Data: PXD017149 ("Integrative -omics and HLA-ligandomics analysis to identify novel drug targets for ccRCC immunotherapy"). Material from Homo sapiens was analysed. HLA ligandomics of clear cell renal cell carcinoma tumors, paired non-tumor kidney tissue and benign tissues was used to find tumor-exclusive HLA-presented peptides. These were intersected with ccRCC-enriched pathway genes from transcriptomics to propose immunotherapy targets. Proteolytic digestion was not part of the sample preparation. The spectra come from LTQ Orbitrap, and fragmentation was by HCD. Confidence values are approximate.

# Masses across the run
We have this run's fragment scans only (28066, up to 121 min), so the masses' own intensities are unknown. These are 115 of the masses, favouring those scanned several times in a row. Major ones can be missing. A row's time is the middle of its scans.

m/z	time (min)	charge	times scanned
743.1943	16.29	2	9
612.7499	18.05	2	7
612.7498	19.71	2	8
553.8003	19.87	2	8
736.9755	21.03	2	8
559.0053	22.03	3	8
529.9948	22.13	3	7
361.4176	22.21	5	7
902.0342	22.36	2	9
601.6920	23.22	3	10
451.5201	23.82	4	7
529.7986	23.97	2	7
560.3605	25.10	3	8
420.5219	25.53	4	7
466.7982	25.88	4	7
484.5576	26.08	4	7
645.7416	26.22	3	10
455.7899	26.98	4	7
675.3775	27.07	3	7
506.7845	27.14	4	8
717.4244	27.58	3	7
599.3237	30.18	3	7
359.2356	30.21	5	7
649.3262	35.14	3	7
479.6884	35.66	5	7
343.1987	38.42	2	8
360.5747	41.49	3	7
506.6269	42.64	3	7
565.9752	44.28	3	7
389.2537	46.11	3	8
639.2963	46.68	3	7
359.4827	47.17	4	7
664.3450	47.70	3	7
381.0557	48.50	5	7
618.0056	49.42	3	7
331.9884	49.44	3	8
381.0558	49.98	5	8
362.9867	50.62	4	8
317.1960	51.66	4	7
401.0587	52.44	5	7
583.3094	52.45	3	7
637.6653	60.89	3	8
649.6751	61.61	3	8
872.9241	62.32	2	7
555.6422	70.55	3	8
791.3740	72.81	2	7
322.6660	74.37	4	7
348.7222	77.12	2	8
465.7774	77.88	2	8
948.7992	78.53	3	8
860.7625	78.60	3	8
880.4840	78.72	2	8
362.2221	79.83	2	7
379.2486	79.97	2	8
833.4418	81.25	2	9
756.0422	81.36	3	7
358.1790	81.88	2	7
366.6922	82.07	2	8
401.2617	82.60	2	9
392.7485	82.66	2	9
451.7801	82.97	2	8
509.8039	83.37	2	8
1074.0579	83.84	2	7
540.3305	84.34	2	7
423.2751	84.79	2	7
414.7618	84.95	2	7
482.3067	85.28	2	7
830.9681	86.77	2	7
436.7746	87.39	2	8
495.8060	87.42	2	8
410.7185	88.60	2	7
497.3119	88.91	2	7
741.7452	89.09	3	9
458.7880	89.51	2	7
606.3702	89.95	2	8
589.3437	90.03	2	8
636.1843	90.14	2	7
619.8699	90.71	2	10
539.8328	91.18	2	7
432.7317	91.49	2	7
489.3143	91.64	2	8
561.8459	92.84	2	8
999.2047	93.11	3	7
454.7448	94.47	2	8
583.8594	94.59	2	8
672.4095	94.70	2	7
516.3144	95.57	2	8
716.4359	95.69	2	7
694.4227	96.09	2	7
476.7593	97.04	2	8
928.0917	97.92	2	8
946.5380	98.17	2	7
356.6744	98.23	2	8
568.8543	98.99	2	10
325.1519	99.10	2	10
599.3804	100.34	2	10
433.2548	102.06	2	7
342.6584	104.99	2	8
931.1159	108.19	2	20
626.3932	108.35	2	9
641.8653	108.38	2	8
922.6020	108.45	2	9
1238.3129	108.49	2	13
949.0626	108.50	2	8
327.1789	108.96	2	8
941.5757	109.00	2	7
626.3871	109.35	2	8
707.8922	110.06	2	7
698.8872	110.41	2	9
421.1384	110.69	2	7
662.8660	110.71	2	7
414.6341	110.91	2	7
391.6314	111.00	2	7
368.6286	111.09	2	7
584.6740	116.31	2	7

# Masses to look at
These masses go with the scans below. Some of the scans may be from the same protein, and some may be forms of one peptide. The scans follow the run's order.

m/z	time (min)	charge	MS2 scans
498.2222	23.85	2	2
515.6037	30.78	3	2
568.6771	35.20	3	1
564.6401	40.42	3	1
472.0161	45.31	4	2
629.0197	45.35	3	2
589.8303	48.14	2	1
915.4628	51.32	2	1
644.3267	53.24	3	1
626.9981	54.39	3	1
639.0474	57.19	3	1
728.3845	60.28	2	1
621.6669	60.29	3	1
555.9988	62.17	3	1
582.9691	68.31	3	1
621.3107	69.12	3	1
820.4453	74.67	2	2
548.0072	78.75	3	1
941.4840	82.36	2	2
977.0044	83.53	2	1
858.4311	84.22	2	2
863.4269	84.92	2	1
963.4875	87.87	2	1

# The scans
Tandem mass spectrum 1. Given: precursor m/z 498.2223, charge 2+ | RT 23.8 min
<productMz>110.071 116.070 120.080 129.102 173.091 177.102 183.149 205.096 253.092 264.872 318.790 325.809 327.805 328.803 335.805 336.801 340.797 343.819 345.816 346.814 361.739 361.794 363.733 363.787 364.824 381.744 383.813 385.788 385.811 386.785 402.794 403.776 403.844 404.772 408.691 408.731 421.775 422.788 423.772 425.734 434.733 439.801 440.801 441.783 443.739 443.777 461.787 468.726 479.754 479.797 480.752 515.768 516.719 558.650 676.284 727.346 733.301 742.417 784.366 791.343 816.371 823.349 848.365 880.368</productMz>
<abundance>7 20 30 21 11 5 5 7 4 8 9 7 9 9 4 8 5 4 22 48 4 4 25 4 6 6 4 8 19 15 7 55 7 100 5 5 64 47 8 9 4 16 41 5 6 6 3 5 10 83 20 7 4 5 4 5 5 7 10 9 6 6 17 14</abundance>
Interpreted peaks:
116.070  y1 +P
173.091  y2 +G
791.343  y8
848.365  y9 +G
205.096  b2 +FG
823.349  b8
880.368  b9 +G
727.346  y8-CH4SO
784.366  y9-CH4SO
816.371  b9-CH4SO
177.102  a2
120.080  Imm-F
Putative IDs:
1. FGGSRNM(ox)GGP (confidence 65%)
2. another sequence or form (confidence 35%)

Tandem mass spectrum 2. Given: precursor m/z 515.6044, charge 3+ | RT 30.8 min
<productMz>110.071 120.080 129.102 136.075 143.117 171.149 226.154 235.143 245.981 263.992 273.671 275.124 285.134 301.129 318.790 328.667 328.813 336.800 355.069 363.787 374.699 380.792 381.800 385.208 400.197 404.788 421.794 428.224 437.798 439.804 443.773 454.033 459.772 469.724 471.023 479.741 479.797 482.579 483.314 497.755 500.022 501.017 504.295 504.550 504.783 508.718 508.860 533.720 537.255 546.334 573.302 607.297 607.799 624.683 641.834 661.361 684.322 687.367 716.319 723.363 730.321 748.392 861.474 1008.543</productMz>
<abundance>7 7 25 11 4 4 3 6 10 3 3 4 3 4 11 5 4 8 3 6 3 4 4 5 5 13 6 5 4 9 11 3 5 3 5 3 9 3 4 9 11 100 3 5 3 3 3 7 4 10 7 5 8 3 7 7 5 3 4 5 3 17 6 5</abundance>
Interpreted peaks:
546.334  y5
273.671  y5²⁺
661.361  y6 +D
748.392  y7 +S
374.699  y7²⁺
861.474  y8 +I
1008.543  y9 +F
573.302  y10²⁺ +H
641.834  y11²⁺ +H
428.224  y11³⁺
723.363  y12²⁺ +Y
482.579  y12³⁺
400.197  b3 +VYH
537.255  b4 +H
684.322  b5 +F
235.143  a2
110.071  Imm-H
120.080  Imm-F
136.075  Imm-Y
Putative IDs:
1. VYHHFISDGVRKS (confidence 99%)

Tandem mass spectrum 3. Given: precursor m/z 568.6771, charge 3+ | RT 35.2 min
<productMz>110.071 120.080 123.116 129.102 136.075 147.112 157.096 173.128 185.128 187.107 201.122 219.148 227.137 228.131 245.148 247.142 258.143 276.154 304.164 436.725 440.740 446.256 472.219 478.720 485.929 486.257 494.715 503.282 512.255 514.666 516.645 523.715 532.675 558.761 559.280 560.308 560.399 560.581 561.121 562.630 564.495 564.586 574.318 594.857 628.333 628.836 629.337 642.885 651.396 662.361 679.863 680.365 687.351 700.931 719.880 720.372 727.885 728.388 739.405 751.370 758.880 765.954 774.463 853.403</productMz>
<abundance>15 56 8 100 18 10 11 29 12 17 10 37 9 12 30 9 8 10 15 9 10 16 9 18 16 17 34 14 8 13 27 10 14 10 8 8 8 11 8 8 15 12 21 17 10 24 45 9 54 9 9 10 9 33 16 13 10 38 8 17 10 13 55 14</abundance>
Interpreted peaks:
147.112  y1 +K
594.857  y10²⁺
651.396  y11²⁺ +L
700.931  y12²⁺ +V
774.463  y13²⁺ +F
516.645  y13³⁺
157.096  b2 +GV
304.164  b3 +F
642.885  y11-NH3²⁺
765.954  y13-NH3²⁺
129.102  a2
120.080  Imm-F
Putative IDs:
1. GVFVLNKKNKLTQSK (confidence 90%)

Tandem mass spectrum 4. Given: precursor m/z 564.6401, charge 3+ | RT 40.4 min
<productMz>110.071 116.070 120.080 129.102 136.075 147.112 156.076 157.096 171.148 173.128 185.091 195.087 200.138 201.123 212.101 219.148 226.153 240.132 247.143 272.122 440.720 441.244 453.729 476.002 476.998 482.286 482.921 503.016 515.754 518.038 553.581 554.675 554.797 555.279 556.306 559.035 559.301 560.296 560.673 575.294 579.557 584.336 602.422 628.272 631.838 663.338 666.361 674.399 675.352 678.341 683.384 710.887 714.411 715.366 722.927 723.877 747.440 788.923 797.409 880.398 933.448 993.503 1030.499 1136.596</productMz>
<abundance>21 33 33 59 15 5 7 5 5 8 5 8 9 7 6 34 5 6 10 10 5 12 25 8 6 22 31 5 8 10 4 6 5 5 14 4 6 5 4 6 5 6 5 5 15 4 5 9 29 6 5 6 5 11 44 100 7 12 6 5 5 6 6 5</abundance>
Interpreted peaks:
116.070  y1 +P
556.306  y5
710.887  y13²⁺
272.122  b3 +DGV
584.336  b6 +AKL
1136.596  b11
788.923  b15²⁺
226.153  y2-H2O
441.244  y4-H2O
675.352  y6-H2O
560.296  b11-NH3²⁺
110.071  Imm-H
Putative IDs:
1. DGVAKLSINTHPSQKP (confidence 90%)

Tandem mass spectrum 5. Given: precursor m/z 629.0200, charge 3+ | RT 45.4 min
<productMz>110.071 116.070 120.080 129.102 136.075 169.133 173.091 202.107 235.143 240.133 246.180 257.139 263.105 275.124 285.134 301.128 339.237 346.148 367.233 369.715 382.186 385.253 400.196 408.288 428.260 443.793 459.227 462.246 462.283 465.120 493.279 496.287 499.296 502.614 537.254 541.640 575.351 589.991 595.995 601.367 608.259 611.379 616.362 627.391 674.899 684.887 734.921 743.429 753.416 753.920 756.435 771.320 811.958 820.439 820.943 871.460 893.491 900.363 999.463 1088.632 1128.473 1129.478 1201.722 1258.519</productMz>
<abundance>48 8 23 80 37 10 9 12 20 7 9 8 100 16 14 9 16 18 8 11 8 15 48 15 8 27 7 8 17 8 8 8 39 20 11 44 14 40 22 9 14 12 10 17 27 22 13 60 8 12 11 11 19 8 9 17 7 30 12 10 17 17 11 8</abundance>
Compared with scan 2, the neutral mass is about 340.25 Da heavier. Shared peaks include scan 2's b3 and b4. Shifted by that mass, divided by the ion's charge: scan 2's y5²⁺ to 443.793 (y8²⁺ here), y7 to 1088.632 (y10 here), y8 to 1201.722 (y11 here), y10²⁺ to 743.429 (y13²⁺ here), y11²⁺ to 811.958 (y14²⁺ here).
Interpreted peaks:
246.180  y2 +KV
443.793  y8²⁺
1088.632  y10 +SD
1201.722  y11 +I
601.367  y11²⁺
674.899  y12²⁺ +F
743.429  y13²⁺ +H
811.958  y14²⁺ +H
541.640  y14³⁺
893.491  y15²⁺ +Y
595.995  y15³⁺
400.196  b3 +VYH
537.254  b4 +H
999.463  b8
820.439  b14²⁺
734.921  y13-NH3²⁺
382.186  b3-H2O
235.143  a2
110.071  Imm-H
120.080  Imm-F
136.075  Imm-Y
820.943  b14²⁺ 13C
Putative IDs:
1. VYHHFISDGVRKSLKV (confidence 99%)
Likely also present: RGQYCYELDEKAVRPG (3+, m/z 628.64): y2 173.091, y4 428.260, y5 499.296, b5 608.259, y6 627.391, y7 756.435, b6 771.320, y8 871.460, b7 900.363, b9 1128.473

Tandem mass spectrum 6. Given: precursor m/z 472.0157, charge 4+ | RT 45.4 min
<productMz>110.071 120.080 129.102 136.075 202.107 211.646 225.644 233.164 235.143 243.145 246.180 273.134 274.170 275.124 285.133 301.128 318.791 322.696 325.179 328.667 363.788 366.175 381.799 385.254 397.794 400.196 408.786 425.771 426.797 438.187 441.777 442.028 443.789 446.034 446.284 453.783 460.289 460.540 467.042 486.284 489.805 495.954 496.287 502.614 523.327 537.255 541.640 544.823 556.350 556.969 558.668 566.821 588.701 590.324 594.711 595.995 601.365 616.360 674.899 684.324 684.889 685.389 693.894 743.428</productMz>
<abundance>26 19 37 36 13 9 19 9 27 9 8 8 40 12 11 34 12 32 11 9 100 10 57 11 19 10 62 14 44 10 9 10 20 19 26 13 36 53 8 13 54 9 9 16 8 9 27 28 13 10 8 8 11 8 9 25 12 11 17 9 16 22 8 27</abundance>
Same neutral mass as scan 5, at another charge and at about the same time. Recurring here: that scan's b4, y2, y8²⁺, y11²⁺, y12²⁺, y13²⁺, y14³⁺ and y15³⁺.
Interpreted peaks:
246.180  y2 +KV
443.789  y8²⁺
544.823  y10²⁺ +SD
601.365  y11²⁺ +I
674.899  y12²⁺ +F
743.428  y13²⁺ +H
495.954  y13³⁺
541.640  y14³⁺ +H
595.995  y15³⁺ +Y
400.196  b3 +VYH
537.255  b4 +H
684.324  b5 +F
235.143  a2
438.187  int YHH
110.071  Imm-H
120.080  Imm-F
136.075  Imm-Y
496.287  y13³⁺ 13C
Putative IDs:
1. VYHHFISDGVRKSLKV (confidence 99%)

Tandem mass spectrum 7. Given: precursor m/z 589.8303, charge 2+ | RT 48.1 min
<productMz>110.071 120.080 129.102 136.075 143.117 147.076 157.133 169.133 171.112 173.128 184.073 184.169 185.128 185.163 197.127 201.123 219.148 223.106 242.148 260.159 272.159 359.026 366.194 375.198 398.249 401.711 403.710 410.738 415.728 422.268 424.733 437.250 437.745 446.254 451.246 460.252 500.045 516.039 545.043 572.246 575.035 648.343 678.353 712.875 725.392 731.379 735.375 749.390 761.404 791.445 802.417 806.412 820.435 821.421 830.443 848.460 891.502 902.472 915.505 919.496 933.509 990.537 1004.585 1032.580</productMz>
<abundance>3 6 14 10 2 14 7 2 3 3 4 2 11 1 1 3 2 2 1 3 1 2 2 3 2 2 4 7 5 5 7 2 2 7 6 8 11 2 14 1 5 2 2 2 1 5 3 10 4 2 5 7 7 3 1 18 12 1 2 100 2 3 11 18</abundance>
Interpreted peaks:
147.076  y2 +AG
260.159  y3 +I
242.148  b2 +LQ
398.249  b3 +R
648.343  b5 +SY
749.390  b6 +T
375.198  b6²⁺
848.460  b7 +V
424.733  b7²⁺
919.496  b8 +A
460.252  b8²⁺
1032.580  b9 +I
731.379  b6-H2O
366.194  b6-H2O²⁺
830.443  b7-H2O
415.728  b7-H2O²⁺
902.472  b8-NH3
451.246  b8-H2O²⁺
891.502  a8
1004.585  a9
143.117  int VA-CO
157.133  int AI-CO
171.112  int VA
173.128  int TV-CO
185.128  int AI
201.123  int TV
272.159  int TVA
136.075  Imm-Y
Putative IDs:
1. LQRSYTVAIAG (confidence 95%)

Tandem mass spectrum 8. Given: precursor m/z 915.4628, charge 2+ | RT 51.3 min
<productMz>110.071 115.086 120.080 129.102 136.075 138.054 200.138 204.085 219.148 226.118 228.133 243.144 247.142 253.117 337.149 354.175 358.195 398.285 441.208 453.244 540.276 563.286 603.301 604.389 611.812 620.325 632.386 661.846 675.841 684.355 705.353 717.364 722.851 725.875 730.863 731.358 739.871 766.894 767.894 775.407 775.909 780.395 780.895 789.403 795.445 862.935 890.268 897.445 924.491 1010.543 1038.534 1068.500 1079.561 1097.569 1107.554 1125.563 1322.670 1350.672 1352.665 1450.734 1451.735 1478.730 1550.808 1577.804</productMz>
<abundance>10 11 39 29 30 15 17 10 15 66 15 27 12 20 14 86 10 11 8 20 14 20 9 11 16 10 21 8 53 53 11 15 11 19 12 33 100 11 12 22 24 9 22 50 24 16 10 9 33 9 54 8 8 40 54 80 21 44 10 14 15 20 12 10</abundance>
Interpreted peaks:
253.117  y2 +FS
705.353  y6
398.285  b3 +KIR
632.386  b5 +AY
795.445  b6 +Y
924.491  b7 +E
1038.534  b8 +N
1125.563  b9 +S
563.286  b9²⁺
611.812  b10²⁺ +P
1350.672  b11 +Q
675.841  b11²⁺
1478.730  b12 +Q
739.871  b12²⁺
1577.804  b13 +V
789.403  b13²⁺
862.935  b14²⁺ +F
1107.554  b9-H2O
603.301  b10-NH3²⁺
730.863  b12-H2O²⁺
731.358  b12-NH3²⁺
780.395  b13-H2O²⁺
780.895  b13-NH3²⁺
604.389  a5
1010.543  a8
1097.569  a9
1322.670  a11
1450.734  a12
200.138  int QV-CO
219.148  int VF-CO
226.118  int PQ
228.133  int QV
247.142  int VF
354.175  int PQQ
441.208  int SPQQ
453.244  int PQQV
120.080  Imm-F
136.075  Imm-Y
1451.735  a12 13C
Putative IDs:
1. KIRAYYENSPQQVFS (confidence 99%)

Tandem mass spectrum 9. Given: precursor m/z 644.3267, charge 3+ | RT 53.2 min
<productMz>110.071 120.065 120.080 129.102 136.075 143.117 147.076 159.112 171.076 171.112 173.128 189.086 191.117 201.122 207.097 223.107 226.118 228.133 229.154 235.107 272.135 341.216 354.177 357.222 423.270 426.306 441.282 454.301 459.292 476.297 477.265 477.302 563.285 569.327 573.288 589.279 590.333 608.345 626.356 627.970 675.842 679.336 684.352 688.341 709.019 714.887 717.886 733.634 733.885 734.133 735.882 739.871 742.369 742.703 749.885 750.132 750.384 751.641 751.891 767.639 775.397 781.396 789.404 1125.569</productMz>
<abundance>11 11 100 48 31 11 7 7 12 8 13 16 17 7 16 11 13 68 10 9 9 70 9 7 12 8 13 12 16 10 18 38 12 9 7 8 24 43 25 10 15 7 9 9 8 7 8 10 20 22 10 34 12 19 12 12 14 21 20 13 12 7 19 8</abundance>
Relative to scan 8, the neutral mass is about 101.05 Da heavier. The peaks in common include scan 8's b9, b9²⁺, b11²⁺, b12²⁺ and b13²⁺.
Interpreted peaks:
120.065  y1 +T
207.097  y2 +S
1125.569  b9
563.285  b9²⁺
675.842  b11²⁺ +PQ
739.871  b12²⁺ +Q
789.404  b13²⁺ +V
189.086  y2-H2O
354.177  int PQQ
120.080  Imm-F
136.075  Imm-Y
Putative IDs:
1. KIRAYYENSPQQVFST (confidence 90%)

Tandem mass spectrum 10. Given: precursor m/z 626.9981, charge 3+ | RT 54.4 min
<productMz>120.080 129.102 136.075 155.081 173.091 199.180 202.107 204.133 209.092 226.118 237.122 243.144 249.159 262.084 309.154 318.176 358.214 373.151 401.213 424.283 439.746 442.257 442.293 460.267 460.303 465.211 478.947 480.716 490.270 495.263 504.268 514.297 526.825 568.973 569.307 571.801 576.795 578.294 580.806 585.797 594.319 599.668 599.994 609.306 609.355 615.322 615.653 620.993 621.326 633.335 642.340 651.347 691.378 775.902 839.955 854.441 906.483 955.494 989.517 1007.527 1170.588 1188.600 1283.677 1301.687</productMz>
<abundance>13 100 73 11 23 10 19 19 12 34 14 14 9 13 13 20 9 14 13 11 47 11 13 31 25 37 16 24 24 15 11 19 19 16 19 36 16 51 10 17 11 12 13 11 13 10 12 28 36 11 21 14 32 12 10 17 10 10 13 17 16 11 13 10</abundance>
Interpreted peaks:
204.133  y2 +KG
318.176  y3 +N
465.211  y4 +M(ox)
578.294  y5 +I
691.378  y6 +L
854.441  y7 +Y
955.494  y8 +T
775.902  y12²⁺
839.955  y13²⁺ +K
1188.600  b9
1301.687  b10 +L
651.347  b10²⁺
401.213  y4-CH4SO
514.297  y5-CH4SO
906.483  b7-H2O
1007.527  b8-H2O
504.268  b8-H2O²⁺
1170.588  b9-H2O
585.797  b9-H2O²⁺
1283.677  b10-H2O
642.340  b10-H2O²⁺
173.091  a2
620.993  parent-H2O³⁺
621.326  parent-NH3³⁺
243.144  int NK
262.084  int M(ox)N
136.075  Imm-Y
Putative IDs:
1. EAKIRYYTYLIM(ox)NKG (confidence 99%)

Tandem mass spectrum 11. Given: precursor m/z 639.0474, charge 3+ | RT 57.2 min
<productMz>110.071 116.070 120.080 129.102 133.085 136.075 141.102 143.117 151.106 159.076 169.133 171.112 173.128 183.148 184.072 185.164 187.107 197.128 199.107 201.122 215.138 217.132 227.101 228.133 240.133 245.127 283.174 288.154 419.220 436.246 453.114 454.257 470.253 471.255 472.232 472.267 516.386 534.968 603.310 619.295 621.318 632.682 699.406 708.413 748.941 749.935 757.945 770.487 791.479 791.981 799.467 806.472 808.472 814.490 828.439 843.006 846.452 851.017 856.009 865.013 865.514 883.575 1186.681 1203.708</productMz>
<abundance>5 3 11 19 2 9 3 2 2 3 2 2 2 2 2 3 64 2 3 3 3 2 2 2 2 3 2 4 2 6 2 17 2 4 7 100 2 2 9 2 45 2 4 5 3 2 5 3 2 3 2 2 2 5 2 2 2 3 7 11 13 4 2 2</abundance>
Interpreted peaks:
187.107  y2 +PA
288.154  y3 +T
245.127  b2 +FP
770.487  b7
883.575  b8 +L
1186.681  b11 +SSE
708.413  b13²⁺ +KT
757.945  b14²⁺ +V
814.490  b15²⁺ +L
865.013  b16²⁺ +T
699.406  b13-H2O²⁺
748.941  b14-H2O²⁺
856.009  b16-H2O²⁺
217.132  a2
283.174  int PGK
120.080  Imm-F
865.514  b16²⁺ 13C
Putative IDs:
1. FPGKKLVLSSEKTVLTPA (confidence 90%)

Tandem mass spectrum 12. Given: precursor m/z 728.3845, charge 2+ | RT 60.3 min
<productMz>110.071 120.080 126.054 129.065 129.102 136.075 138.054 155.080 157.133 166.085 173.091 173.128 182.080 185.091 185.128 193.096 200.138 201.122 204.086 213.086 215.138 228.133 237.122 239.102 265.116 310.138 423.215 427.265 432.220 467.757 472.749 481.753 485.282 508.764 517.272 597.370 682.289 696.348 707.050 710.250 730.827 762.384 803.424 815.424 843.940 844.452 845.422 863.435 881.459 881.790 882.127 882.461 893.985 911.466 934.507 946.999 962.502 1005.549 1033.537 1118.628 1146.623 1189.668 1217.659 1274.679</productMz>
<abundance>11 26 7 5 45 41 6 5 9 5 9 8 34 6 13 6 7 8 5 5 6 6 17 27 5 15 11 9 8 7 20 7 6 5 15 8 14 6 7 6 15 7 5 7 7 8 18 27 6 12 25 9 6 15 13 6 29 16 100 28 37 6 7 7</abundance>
Interpreted peaks:
182.080  y1 +Y
239.102  y2 +G
310.138  y3 +A
228.133  b2 +NL
762.384  b6
863.435  b7 +T
432.220  b7²⁺
962.502  b8 +V
481.753  b8²⁺
1033.537  b9 +A
517.272  b9²⁺
1146.623  b10 +I
1217.659  b11 +A
1274.679  b12 +G
845.422  b7-H2O
472.749  b8-H2O²⁺
508.764  b9-NH3²⁺
200.138  a2
934.507  a8
1005.549  a9
1118.628  a10
1189.668  a11
129.065  int AG
157.133  int AI-CO
173.128  int TV-CO
185.128  int AI
201.122  int TV
237.122  int YT-CO
265.116  int YT
485.282  int LQRS
136.075  Imm-Y
Putative IDs:
1. NLQRSYTVAIAGY (confidence 99%)

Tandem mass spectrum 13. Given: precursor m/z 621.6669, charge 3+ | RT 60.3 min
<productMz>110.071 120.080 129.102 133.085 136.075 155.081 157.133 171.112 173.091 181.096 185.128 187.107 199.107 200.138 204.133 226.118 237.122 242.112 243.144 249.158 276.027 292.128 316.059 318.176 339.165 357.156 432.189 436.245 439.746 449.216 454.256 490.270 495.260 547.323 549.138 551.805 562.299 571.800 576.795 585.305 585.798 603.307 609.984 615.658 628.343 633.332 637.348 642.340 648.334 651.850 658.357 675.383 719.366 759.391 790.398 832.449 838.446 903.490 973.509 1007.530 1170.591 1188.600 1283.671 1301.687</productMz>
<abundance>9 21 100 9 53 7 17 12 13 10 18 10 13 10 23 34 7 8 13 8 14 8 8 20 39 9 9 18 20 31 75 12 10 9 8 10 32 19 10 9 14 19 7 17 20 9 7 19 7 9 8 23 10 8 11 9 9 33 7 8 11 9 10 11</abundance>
Against scan 10, the neutral mass is about 15.99 Da lighter. The peaks in common include that scan's b9, b10, y2 and y3. Moved by the same mass: scan 10's y4 to 449.216, y5 to 562.299, y6 to 675.383, y7 to 838.446.
Interpreted peaks:
204.133  y2 +KG
318.176  y3 +N
449.216  y4 +M
562.299  y5 +I
675.383  y6 +L
838.446  y7 +Y
1188.600  b9
1301.687  b10 +L
187.107  y2-NH3
432.189  y4-NH3
658.357  y6-NH3
759.391  y12-NH3²⁺
1007.530  b8-H2O
1170.591  b9-H2O
585.798  b9-H2O²⁺
1283.671  b10-H2O
642.340  b10-H2O²⁺
173.091  a2
615.658  parent-H2O³⁺
136.075  Imm-Y
Putative IDs:
1. EAKIRYYTYLIMNKG (confidence 90%)

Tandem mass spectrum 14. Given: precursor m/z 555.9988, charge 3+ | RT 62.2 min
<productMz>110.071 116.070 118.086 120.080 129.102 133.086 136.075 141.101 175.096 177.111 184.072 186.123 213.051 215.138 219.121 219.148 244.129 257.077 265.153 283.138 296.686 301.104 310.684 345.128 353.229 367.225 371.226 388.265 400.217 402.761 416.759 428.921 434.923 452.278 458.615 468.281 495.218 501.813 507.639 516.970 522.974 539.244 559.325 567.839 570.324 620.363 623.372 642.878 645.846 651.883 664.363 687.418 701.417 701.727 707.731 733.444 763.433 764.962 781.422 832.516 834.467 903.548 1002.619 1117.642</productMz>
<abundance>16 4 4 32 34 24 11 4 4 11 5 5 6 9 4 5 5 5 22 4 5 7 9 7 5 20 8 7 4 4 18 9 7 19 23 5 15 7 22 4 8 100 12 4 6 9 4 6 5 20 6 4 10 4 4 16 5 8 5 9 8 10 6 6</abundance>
Interpreted peaks:
118.086  y1 +V
265.153  y2 +F
664.363  y6
763.433  y7 +V
834.467  y8 +A
764.962  y15²⁺
620.363  b6
310.684  b6²⁺
733.444  b7 +L
367.225  b7²⁺
832.516  b8 +V
416.759  b8²⁺
903.548  b9 +A
452.278  b9²⁺
1002.619  b10 +V
501.813  b10²⁺
1117.642  b11 +D
559.325  b11²⁺
623.372  b12²⁺ +K
651.883  b13²⁺ +G
701.417  b14²⁺ +V
642.878  b13-H2O²⁺
186.123  int KG
244.129  int DK
400.217  int VDKG
110.071  Imm-H
120.080  Imm-F
Putative IDs:
1. HGARVVLVAVDKGVFV (confidence 99%)

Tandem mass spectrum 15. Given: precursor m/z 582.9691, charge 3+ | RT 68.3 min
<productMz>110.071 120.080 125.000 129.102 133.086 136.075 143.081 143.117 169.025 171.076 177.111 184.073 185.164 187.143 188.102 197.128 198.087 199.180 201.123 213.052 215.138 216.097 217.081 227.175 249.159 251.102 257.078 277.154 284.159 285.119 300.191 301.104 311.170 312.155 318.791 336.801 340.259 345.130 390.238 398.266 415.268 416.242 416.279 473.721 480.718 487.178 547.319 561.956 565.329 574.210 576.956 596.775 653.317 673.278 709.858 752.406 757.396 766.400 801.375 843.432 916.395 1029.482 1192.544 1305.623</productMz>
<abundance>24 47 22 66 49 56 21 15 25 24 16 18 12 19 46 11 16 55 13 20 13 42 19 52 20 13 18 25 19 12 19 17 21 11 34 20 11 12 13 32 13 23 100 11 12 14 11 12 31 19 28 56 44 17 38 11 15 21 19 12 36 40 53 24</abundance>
Interpreted peaks:
487.178  y4
574.210  y5 +S
673.278  y6 +V
801.375  y7 +K
916.395  y8 +D
1029.482  y9 +L
1192.544  y10 +Y
596.775  y10²⁺
1305.623  y11 +I
653.317  y11²⁺
709.858  y12²⁺ +I
766.400  y13²⁺ +L
216.097  b2 +NT
757.396  y13-H2O²⁺
198.087  b2-H2O
311.170  b3-H2O
312.155  b3-NH3
188.102  a2
576.956  parent-H2O³⁺
340.259  int LII
390.238  int IIY
110.071  Imm-H
136.075  Imm-Y
Putative IDs:
1. NTLIIYLDKVSHSED (confidence 99%)

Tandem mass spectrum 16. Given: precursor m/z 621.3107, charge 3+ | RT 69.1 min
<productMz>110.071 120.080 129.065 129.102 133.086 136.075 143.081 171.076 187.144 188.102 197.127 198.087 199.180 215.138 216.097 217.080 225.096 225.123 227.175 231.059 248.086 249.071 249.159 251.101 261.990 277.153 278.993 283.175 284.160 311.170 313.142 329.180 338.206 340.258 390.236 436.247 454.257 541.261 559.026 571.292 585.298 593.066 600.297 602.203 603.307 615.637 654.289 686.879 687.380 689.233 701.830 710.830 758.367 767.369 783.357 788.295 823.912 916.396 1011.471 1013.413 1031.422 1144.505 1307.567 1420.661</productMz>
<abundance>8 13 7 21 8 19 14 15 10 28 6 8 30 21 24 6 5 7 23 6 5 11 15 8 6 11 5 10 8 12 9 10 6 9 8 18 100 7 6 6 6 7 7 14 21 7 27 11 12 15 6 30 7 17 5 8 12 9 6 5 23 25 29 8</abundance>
Against scan 15, this peptide measures about 115.02 Da heavier. Shared peaks include that scan's b2. Shifted by that mass: that scan's y4 to 602.203 (y5 here), y5 to 689.233 (y6 here), y6 to 788.295 (y7 here), y7 to 916.396 (y8 here), y8 to 1031.422 (y9 here).
Interpreted peaks:
249.071  y2 +DD
602.203  y5 +HSE
689.233  y6 +S
788.295  y7 +V
916.396  y8 +K
1031.422  y9 +D
1144.505  y10 +L
1307.567  y11 +Y
654.289  y11²⁺
1420.661  y12 +I
710.830  y12²⁺
767.369  y13²⁺ +I
823.912  y14²⁺ +L
216.097  b2 +NT
329.180  b3 +L
231.059  y2-H2O
1013.413  y9-H2O
701.830  y12-H2O²⁺
758.367  y13-H2O²⁺
198.087  b2-H2O
311.170  b3-H2O
188.102  a2
615.637  parent-NH3³⁺
187.144  int TL-CO
197.127  int TL-H2O
199.180  int LI-CO
215.138  int TL
217.080  int SE
225.096  int SH
227.175  int LI
249.159  int IY-CO
277.153  int IY
340.258  int LII
390.236  int IIY
110.071  Imm-H
136.075  Imm-Y
Putative IDs:
1. NTLIIYLDKVSHSEDD (confidence 99%)

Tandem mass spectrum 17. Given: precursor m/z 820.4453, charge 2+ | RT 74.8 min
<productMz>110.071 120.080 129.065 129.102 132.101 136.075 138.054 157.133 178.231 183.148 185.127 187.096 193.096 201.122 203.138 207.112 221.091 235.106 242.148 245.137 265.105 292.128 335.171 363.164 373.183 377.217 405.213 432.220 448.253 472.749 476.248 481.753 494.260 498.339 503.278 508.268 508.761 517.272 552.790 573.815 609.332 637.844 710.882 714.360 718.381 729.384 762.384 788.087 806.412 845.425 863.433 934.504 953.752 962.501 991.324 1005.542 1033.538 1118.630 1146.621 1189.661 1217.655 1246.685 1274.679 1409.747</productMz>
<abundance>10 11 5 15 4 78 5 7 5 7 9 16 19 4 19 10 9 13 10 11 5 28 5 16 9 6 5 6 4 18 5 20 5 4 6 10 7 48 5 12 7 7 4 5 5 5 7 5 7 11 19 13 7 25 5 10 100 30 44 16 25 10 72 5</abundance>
Relative to scan 12, this peptide measures about 184.12 Da heavier. The peaks in common include that scan's b7²⁺, b8, b8²⁺, b9, b9²⁺, b10, b11 and b12. Shifted by that mass: that scan's y3 to 494.260 (y5 here).
Interpreted peaks:
132.101  y1 +L
203.138  y2 +A
494.260  y5 +AGY
762.384  b6
863.433  b7 +T
432.220  b7²⁺
962.501  b8 +V
481.753  b8²⁺
1033.538  b9 +A
517.272  b9²⁺
1146.621  b10 +I
573.815  b10²⁺
1217.655  b11 +A
609.332  b11²⁺
1274.679  b12 +G
637.844  b12²⁺
185.127  y2-H2O
405.213  y4-H2O
845.425  b7-H2O
472.749  b8-H2O²⁺
508.268  b9-H2O²⁺
508.761  b9-NH3²⁺
934.504  a8
1005.542  a9
1118.630  a10
1189.661  a11
1246.685  a12
129.065  int AG
193.096  int GY-CO
201.122  int TV
207.112  int YA-CO
221.091  int GY
235.106  int YA
242.148  int LQ
292.128  int AGY
363.164  int AGYA
136.075  Imm-Y
Putative IDs:
1. NLQRSYTVAIAGYAL (confidence 99%)

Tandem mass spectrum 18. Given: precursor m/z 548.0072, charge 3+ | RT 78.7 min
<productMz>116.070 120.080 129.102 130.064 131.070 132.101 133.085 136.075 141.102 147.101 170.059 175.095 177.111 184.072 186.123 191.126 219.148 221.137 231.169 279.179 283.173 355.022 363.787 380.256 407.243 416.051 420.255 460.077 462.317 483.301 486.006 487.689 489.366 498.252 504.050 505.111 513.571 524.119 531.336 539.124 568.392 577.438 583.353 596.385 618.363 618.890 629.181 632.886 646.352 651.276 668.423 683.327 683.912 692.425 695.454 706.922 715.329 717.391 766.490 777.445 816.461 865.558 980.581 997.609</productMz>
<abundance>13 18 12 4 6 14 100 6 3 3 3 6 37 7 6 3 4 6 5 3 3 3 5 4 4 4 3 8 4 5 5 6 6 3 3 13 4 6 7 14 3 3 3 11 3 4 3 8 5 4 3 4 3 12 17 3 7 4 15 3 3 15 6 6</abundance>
Interpreted peaks:
132.101  y1 +L
231.169  y2 +V
777.445  y7
483.301  b5
596.385  b6 +L
695.454  b7 +V
766.490  b8 +A
865.558  b9 +V
980.581  b10 +D
583.353  b12²⁺ +KG
632.886  b13²⁺ +V
568.392  a6
120.080  Imm-F
Putative IDs:
1. GARVVLVAVDKGVFVL (confidence 99%)

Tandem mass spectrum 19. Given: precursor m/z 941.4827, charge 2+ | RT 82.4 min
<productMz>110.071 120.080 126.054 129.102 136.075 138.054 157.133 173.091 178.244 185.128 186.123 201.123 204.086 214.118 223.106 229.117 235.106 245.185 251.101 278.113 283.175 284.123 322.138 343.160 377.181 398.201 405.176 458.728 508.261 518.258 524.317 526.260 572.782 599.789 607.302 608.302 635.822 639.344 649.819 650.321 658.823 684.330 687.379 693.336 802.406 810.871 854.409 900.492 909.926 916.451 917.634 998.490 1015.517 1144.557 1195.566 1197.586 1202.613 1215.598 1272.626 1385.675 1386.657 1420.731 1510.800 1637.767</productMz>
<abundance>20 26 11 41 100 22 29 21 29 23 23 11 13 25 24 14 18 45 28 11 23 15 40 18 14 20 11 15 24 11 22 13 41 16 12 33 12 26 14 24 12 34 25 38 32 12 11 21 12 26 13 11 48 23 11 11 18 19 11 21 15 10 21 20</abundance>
Interpreted peaks:
245.185  y2 +LL
398.201  b4
526.260  b5 +Q
639.344  b6 +L
802.406  b7 +Y
916.451  b8 +N
458.728  b8²⁺
1015.517  b9 +V
508.261  b9²⁺
1144.557  b10 +E
572.782  b10²⁺
1215.598  b11 +A
608.302  b11²⁺
658.823  b12²⁺ +T
1637.767  b15 +SYA
998.490  b9-NH3
1197.586  b11-H2O
599.789  b11-NH3²⁺
649.819  b12-H2O²⁺
1385.675  b13-H2O
1386.657  b13-NH3
693.336  b13-H2O²⁺
810.871  b15-NH3²⁺
157.133  int AL-CO
173.091  int AT
185.128  int AL
186.123  int GK
201.123  int VE-CO
214.118  int NV
223.106  int SY-CO
229.117  int VE
235.106  int YA
251.101  int SY
278.113  int YN
283.175  int PGK
322.138  int SYA
343.160  int NVE
377.181  int YNV
524.317  int PGKQL
687.379  int PGKQLY
136.075  Imm-Y
Putative IDs:
1. DPGKQLYNVEATSYALL (confidence 99%)

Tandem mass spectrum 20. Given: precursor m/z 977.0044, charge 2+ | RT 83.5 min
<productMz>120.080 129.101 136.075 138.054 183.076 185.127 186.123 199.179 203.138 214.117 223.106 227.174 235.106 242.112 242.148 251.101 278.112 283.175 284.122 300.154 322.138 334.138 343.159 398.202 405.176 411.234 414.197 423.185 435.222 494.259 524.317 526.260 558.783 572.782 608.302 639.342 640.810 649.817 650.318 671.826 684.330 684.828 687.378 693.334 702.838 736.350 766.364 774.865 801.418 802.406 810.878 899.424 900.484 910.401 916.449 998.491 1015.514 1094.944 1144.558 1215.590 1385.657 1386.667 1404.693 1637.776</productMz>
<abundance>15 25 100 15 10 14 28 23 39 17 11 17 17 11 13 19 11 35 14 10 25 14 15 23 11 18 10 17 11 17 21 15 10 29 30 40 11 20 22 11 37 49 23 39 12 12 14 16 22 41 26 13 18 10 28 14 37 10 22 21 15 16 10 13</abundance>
Relative to scan 19, this peptide measures about 71.04 Da heavier. Recurring here: scan 19's b7, b8, b9, b10, b10²⁺, b11, b11²⁺ and b15.
Interpreted peaks:
203.138  y2 +LA
398.202  b4
526.260  b5 +Q
639.342  b6 +L
802.406  b7 +Y
916.449  b8 +N
1015.514  b9 +V
1144.558  b10 +E
572.782  b10²⁺
1215.590  b11 +A
608.302  b11²⁺
1637.776  b15
185.127  y2-H2O
899.424  b8-NH3
998.491  b9-NH3
649.817  b12-H2O²⁺
1385.657  b13-H2O
693.334  b13-H2O²⁺
774.865  b14-H2O²⁺
810.878  b15-NH3²⁺
242.112  a3
186.123  int GK
199.179  int LL-CO
214.117  int NV
223.106  int SY-CO
227.174  int LL
235.106  int YA
242.148  int QL
251.101  int SY
278.112  int YN
283.175  int PGK
300.154  int VEA
322.138  int SYA
343.159  int NVE
411.234  int PGKQ
414.197  int NVEA
423.185  int ATSY
435.222  int SYAL
524.317  int PGKQL
687.378  int PGKQLY
136.075  Imm-Y
650.318  b12-H2O²⁺ 13C
1386.667  b13-H2O 13C
Putative IDs:
1. DPGKQLYNVEATSYALLA (confidence 99%)

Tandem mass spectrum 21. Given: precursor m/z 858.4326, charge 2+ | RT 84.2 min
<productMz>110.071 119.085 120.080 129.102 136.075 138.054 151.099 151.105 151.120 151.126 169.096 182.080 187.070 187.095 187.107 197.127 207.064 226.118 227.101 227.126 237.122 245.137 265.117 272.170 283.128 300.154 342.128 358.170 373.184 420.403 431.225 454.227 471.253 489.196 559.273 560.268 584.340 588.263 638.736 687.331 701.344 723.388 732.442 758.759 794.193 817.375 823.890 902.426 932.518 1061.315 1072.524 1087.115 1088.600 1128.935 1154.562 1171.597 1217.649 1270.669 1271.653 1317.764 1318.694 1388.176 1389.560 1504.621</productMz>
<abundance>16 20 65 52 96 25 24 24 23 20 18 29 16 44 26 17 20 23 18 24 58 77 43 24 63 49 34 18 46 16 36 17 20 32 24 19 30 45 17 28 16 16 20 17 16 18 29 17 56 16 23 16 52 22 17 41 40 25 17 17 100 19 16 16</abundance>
Interpreted peaks:
182.080  y1 +Y
283.128  y2 +T
358.170  b3 +NKD
471.253  b4 +L
584.340  b5 +L
1072.524  b9
1171.597  b10 +V
1270.669  b11 +V
265.117  y2-H2O
226.118  b2-NH3
454.227  b4-NH3
1154.562  b10-NH3
342.128  int PED
489.196  int PEDF
588.263  int PEDFV
687.331  int PEDFVV
120.080  Imm-F
136.075  Imm-Y
Putative IDs:
1. NKDLLPEDFVVYTY (confidence 99%)
Likely also present: GELVTEGVAESLFLPR (2+, m/z 858.96): b2 187.070, y2 272.170, b3 300.154, y6 732.442, y8 932.518, y10 1088.600, y11 1217.649, y12 1318.694

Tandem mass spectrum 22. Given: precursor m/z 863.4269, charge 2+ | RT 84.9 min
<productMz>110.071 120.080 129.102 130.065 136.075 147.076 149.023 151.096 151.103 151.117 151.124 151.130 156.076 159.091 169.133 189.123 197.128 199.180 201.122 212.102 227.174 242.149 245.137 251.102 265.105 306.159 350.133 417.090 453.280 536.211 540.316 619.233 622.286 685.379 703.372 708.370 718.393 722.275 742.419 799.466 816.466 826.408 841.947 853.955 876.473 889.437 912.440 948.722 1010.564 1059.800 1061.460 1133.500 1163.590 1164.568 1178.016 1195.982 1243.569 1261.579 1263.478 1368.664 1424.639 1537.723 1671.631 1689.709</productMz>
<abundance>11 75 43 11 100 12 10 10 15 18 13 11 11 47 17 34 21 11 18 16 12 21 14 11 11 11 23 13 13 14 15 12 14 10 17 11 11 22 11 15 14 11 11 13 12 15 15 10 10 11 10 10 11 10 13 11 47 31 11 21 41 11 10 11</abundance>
Interpreted peaks:
189.123  y2 +IG
876.473  y8
350.133  b3 +SDF
536.211  b4 +W
722.275  b6 +GE
1061.460  b9 +KPN
1261.579  b11 +LS
1424.639  b12 +Y
1537.723  b13 +I
1243.569  b11-H2O
622.286  b11-H2O²⁺
199.180  int II-CO
201.122  int LS
212.102  int PN
227.174  int II
251.102  int SY
453.280  int KPNL
120.080  Imm-F
136.075  Imm-Y
159.091  Imm-W
Putative IDs:
1. SDFWGEKPNLSYIIG (confidence 99%)

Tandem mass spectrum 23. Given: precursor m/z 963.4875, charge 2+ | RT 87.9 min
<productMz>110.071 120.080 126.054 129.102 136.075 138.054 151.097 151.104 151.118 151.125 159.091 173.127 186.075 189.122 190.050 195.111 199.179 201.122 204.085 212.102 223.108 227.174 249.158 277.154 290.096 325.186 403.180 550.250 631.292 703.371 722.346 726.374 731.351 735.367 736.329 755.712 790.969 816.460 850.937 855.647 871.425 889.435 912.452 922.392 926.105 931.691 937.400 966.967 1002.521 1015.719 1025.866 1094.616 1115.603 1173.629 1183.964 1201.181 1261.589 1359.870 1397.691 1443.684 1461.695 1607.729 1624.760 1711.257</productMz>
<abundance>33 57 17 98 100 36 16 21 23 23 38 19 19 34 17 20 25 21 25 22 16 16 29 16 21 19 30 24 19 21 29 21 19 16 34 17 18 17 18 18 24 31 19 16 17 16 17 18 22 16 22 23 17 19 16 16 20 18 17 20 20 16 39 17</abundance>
Relative to scan 22, this peptide measures about 200.12 Da heavier. The peaks in common include scan 22's y2. Moved by the same mass: that scan's b3 to 550.250 (b5 here), b4 to 736.329 (b6 here), b6 to 922.392 (b8 here), b9 to 1261.589 (b11 here), b11 to 1461.695 (b13 here).
Interpreted peaks:
189.122  y2 +IG
201.122  b2 +LS
403.180  b4 +SD
550.250  b5 +F
736.329  b6 +W
922.392  b8 +GE
1261.589  b11 +KPN
631.292  b11²⁺
1461.695  b13 +LS
731.351  b13²⁺
1624.760  b14 +Y
1115.603  y10-H2O
1443.684  b13-H2O
722.346  b13-H2O²⁺
1607.729  b14-NH3
173.127  a2
290.096  int SSD
325.186  int PNL
120.080  Imm-F
136.075  Imm-Y
159.091  Imm-W
Putative IDs:
1. LSSDFWGEKPNLSYIIG (confidence 99%)

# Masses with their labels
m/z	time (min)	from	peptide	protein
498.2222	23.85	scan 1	FGGSRNM(ox)GGP (uncertain)	HNRNPA2B1, if the peptide is right
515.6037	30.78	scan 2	VYHHFISDGVRKS	C3
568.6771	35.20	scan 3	GVFVLNKKNKLTQSK	C3
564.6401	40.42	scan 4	DGVAKLSINTHPSQKP	C3
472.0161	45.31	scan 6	VYHHFISDGVRKSLKV	C3
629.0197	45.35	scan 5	VYHHFISDGVRKSLKV	C3
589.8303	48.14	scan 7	LQRSYTVAIAG	C3
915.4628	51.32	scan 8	KIRAYYENSPQQVFS	C3
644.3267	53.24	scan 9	KIRAYYENSPQQVFST	C3
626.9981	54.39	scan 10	EAKIRYYTYLIM(ox)NKG	C3
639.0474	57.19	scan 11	FPGKKLVLSSEKTVLTPA	C3
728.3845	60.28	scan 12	NLQRSYTVAIAGY	C3
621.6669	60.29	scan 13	EAKIRYYTYLIMNKG	C3
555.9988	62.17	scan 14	HGARVVLVAVDKGVFV	C3
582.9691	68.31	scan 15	NTLIIYLDKVSHSED	C3
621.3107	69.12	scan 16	NTLIIYLDKVSHSEDD	C3
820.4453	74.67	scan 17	NLQRSYTVAIAGYAL	C3
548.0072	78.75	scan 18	GARVVLVAVDKGVFVL	C3
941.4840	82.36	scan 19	DPGKQLYNVEATSYALL	C3
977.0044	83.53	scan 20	DPGKQLYNVEATSYALLA	C3
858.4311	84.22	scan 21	NKDLLPEDFVVYTY	ADAM9
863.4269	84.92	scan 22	SDFWGEKPNLSYIIG	C3
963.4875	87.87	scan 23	LSSDFWGEKPNLSYIIG	C3

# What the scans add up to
- Scans 2, 3, 4, 5, 6, 7, 8, 9, 10, 11, 12, 13, 14, 15, 16, 17, 18, 19, 20, 22 and 23: 19 peptides of Complement C3 (C3, P01024). These scans cover residues 62-79, 205-220, 404-419, 484-498, 589-615, 916-931, 1182-1196, 1222-1239, 1442-1457 and 1607-1623 of its 1663 residues.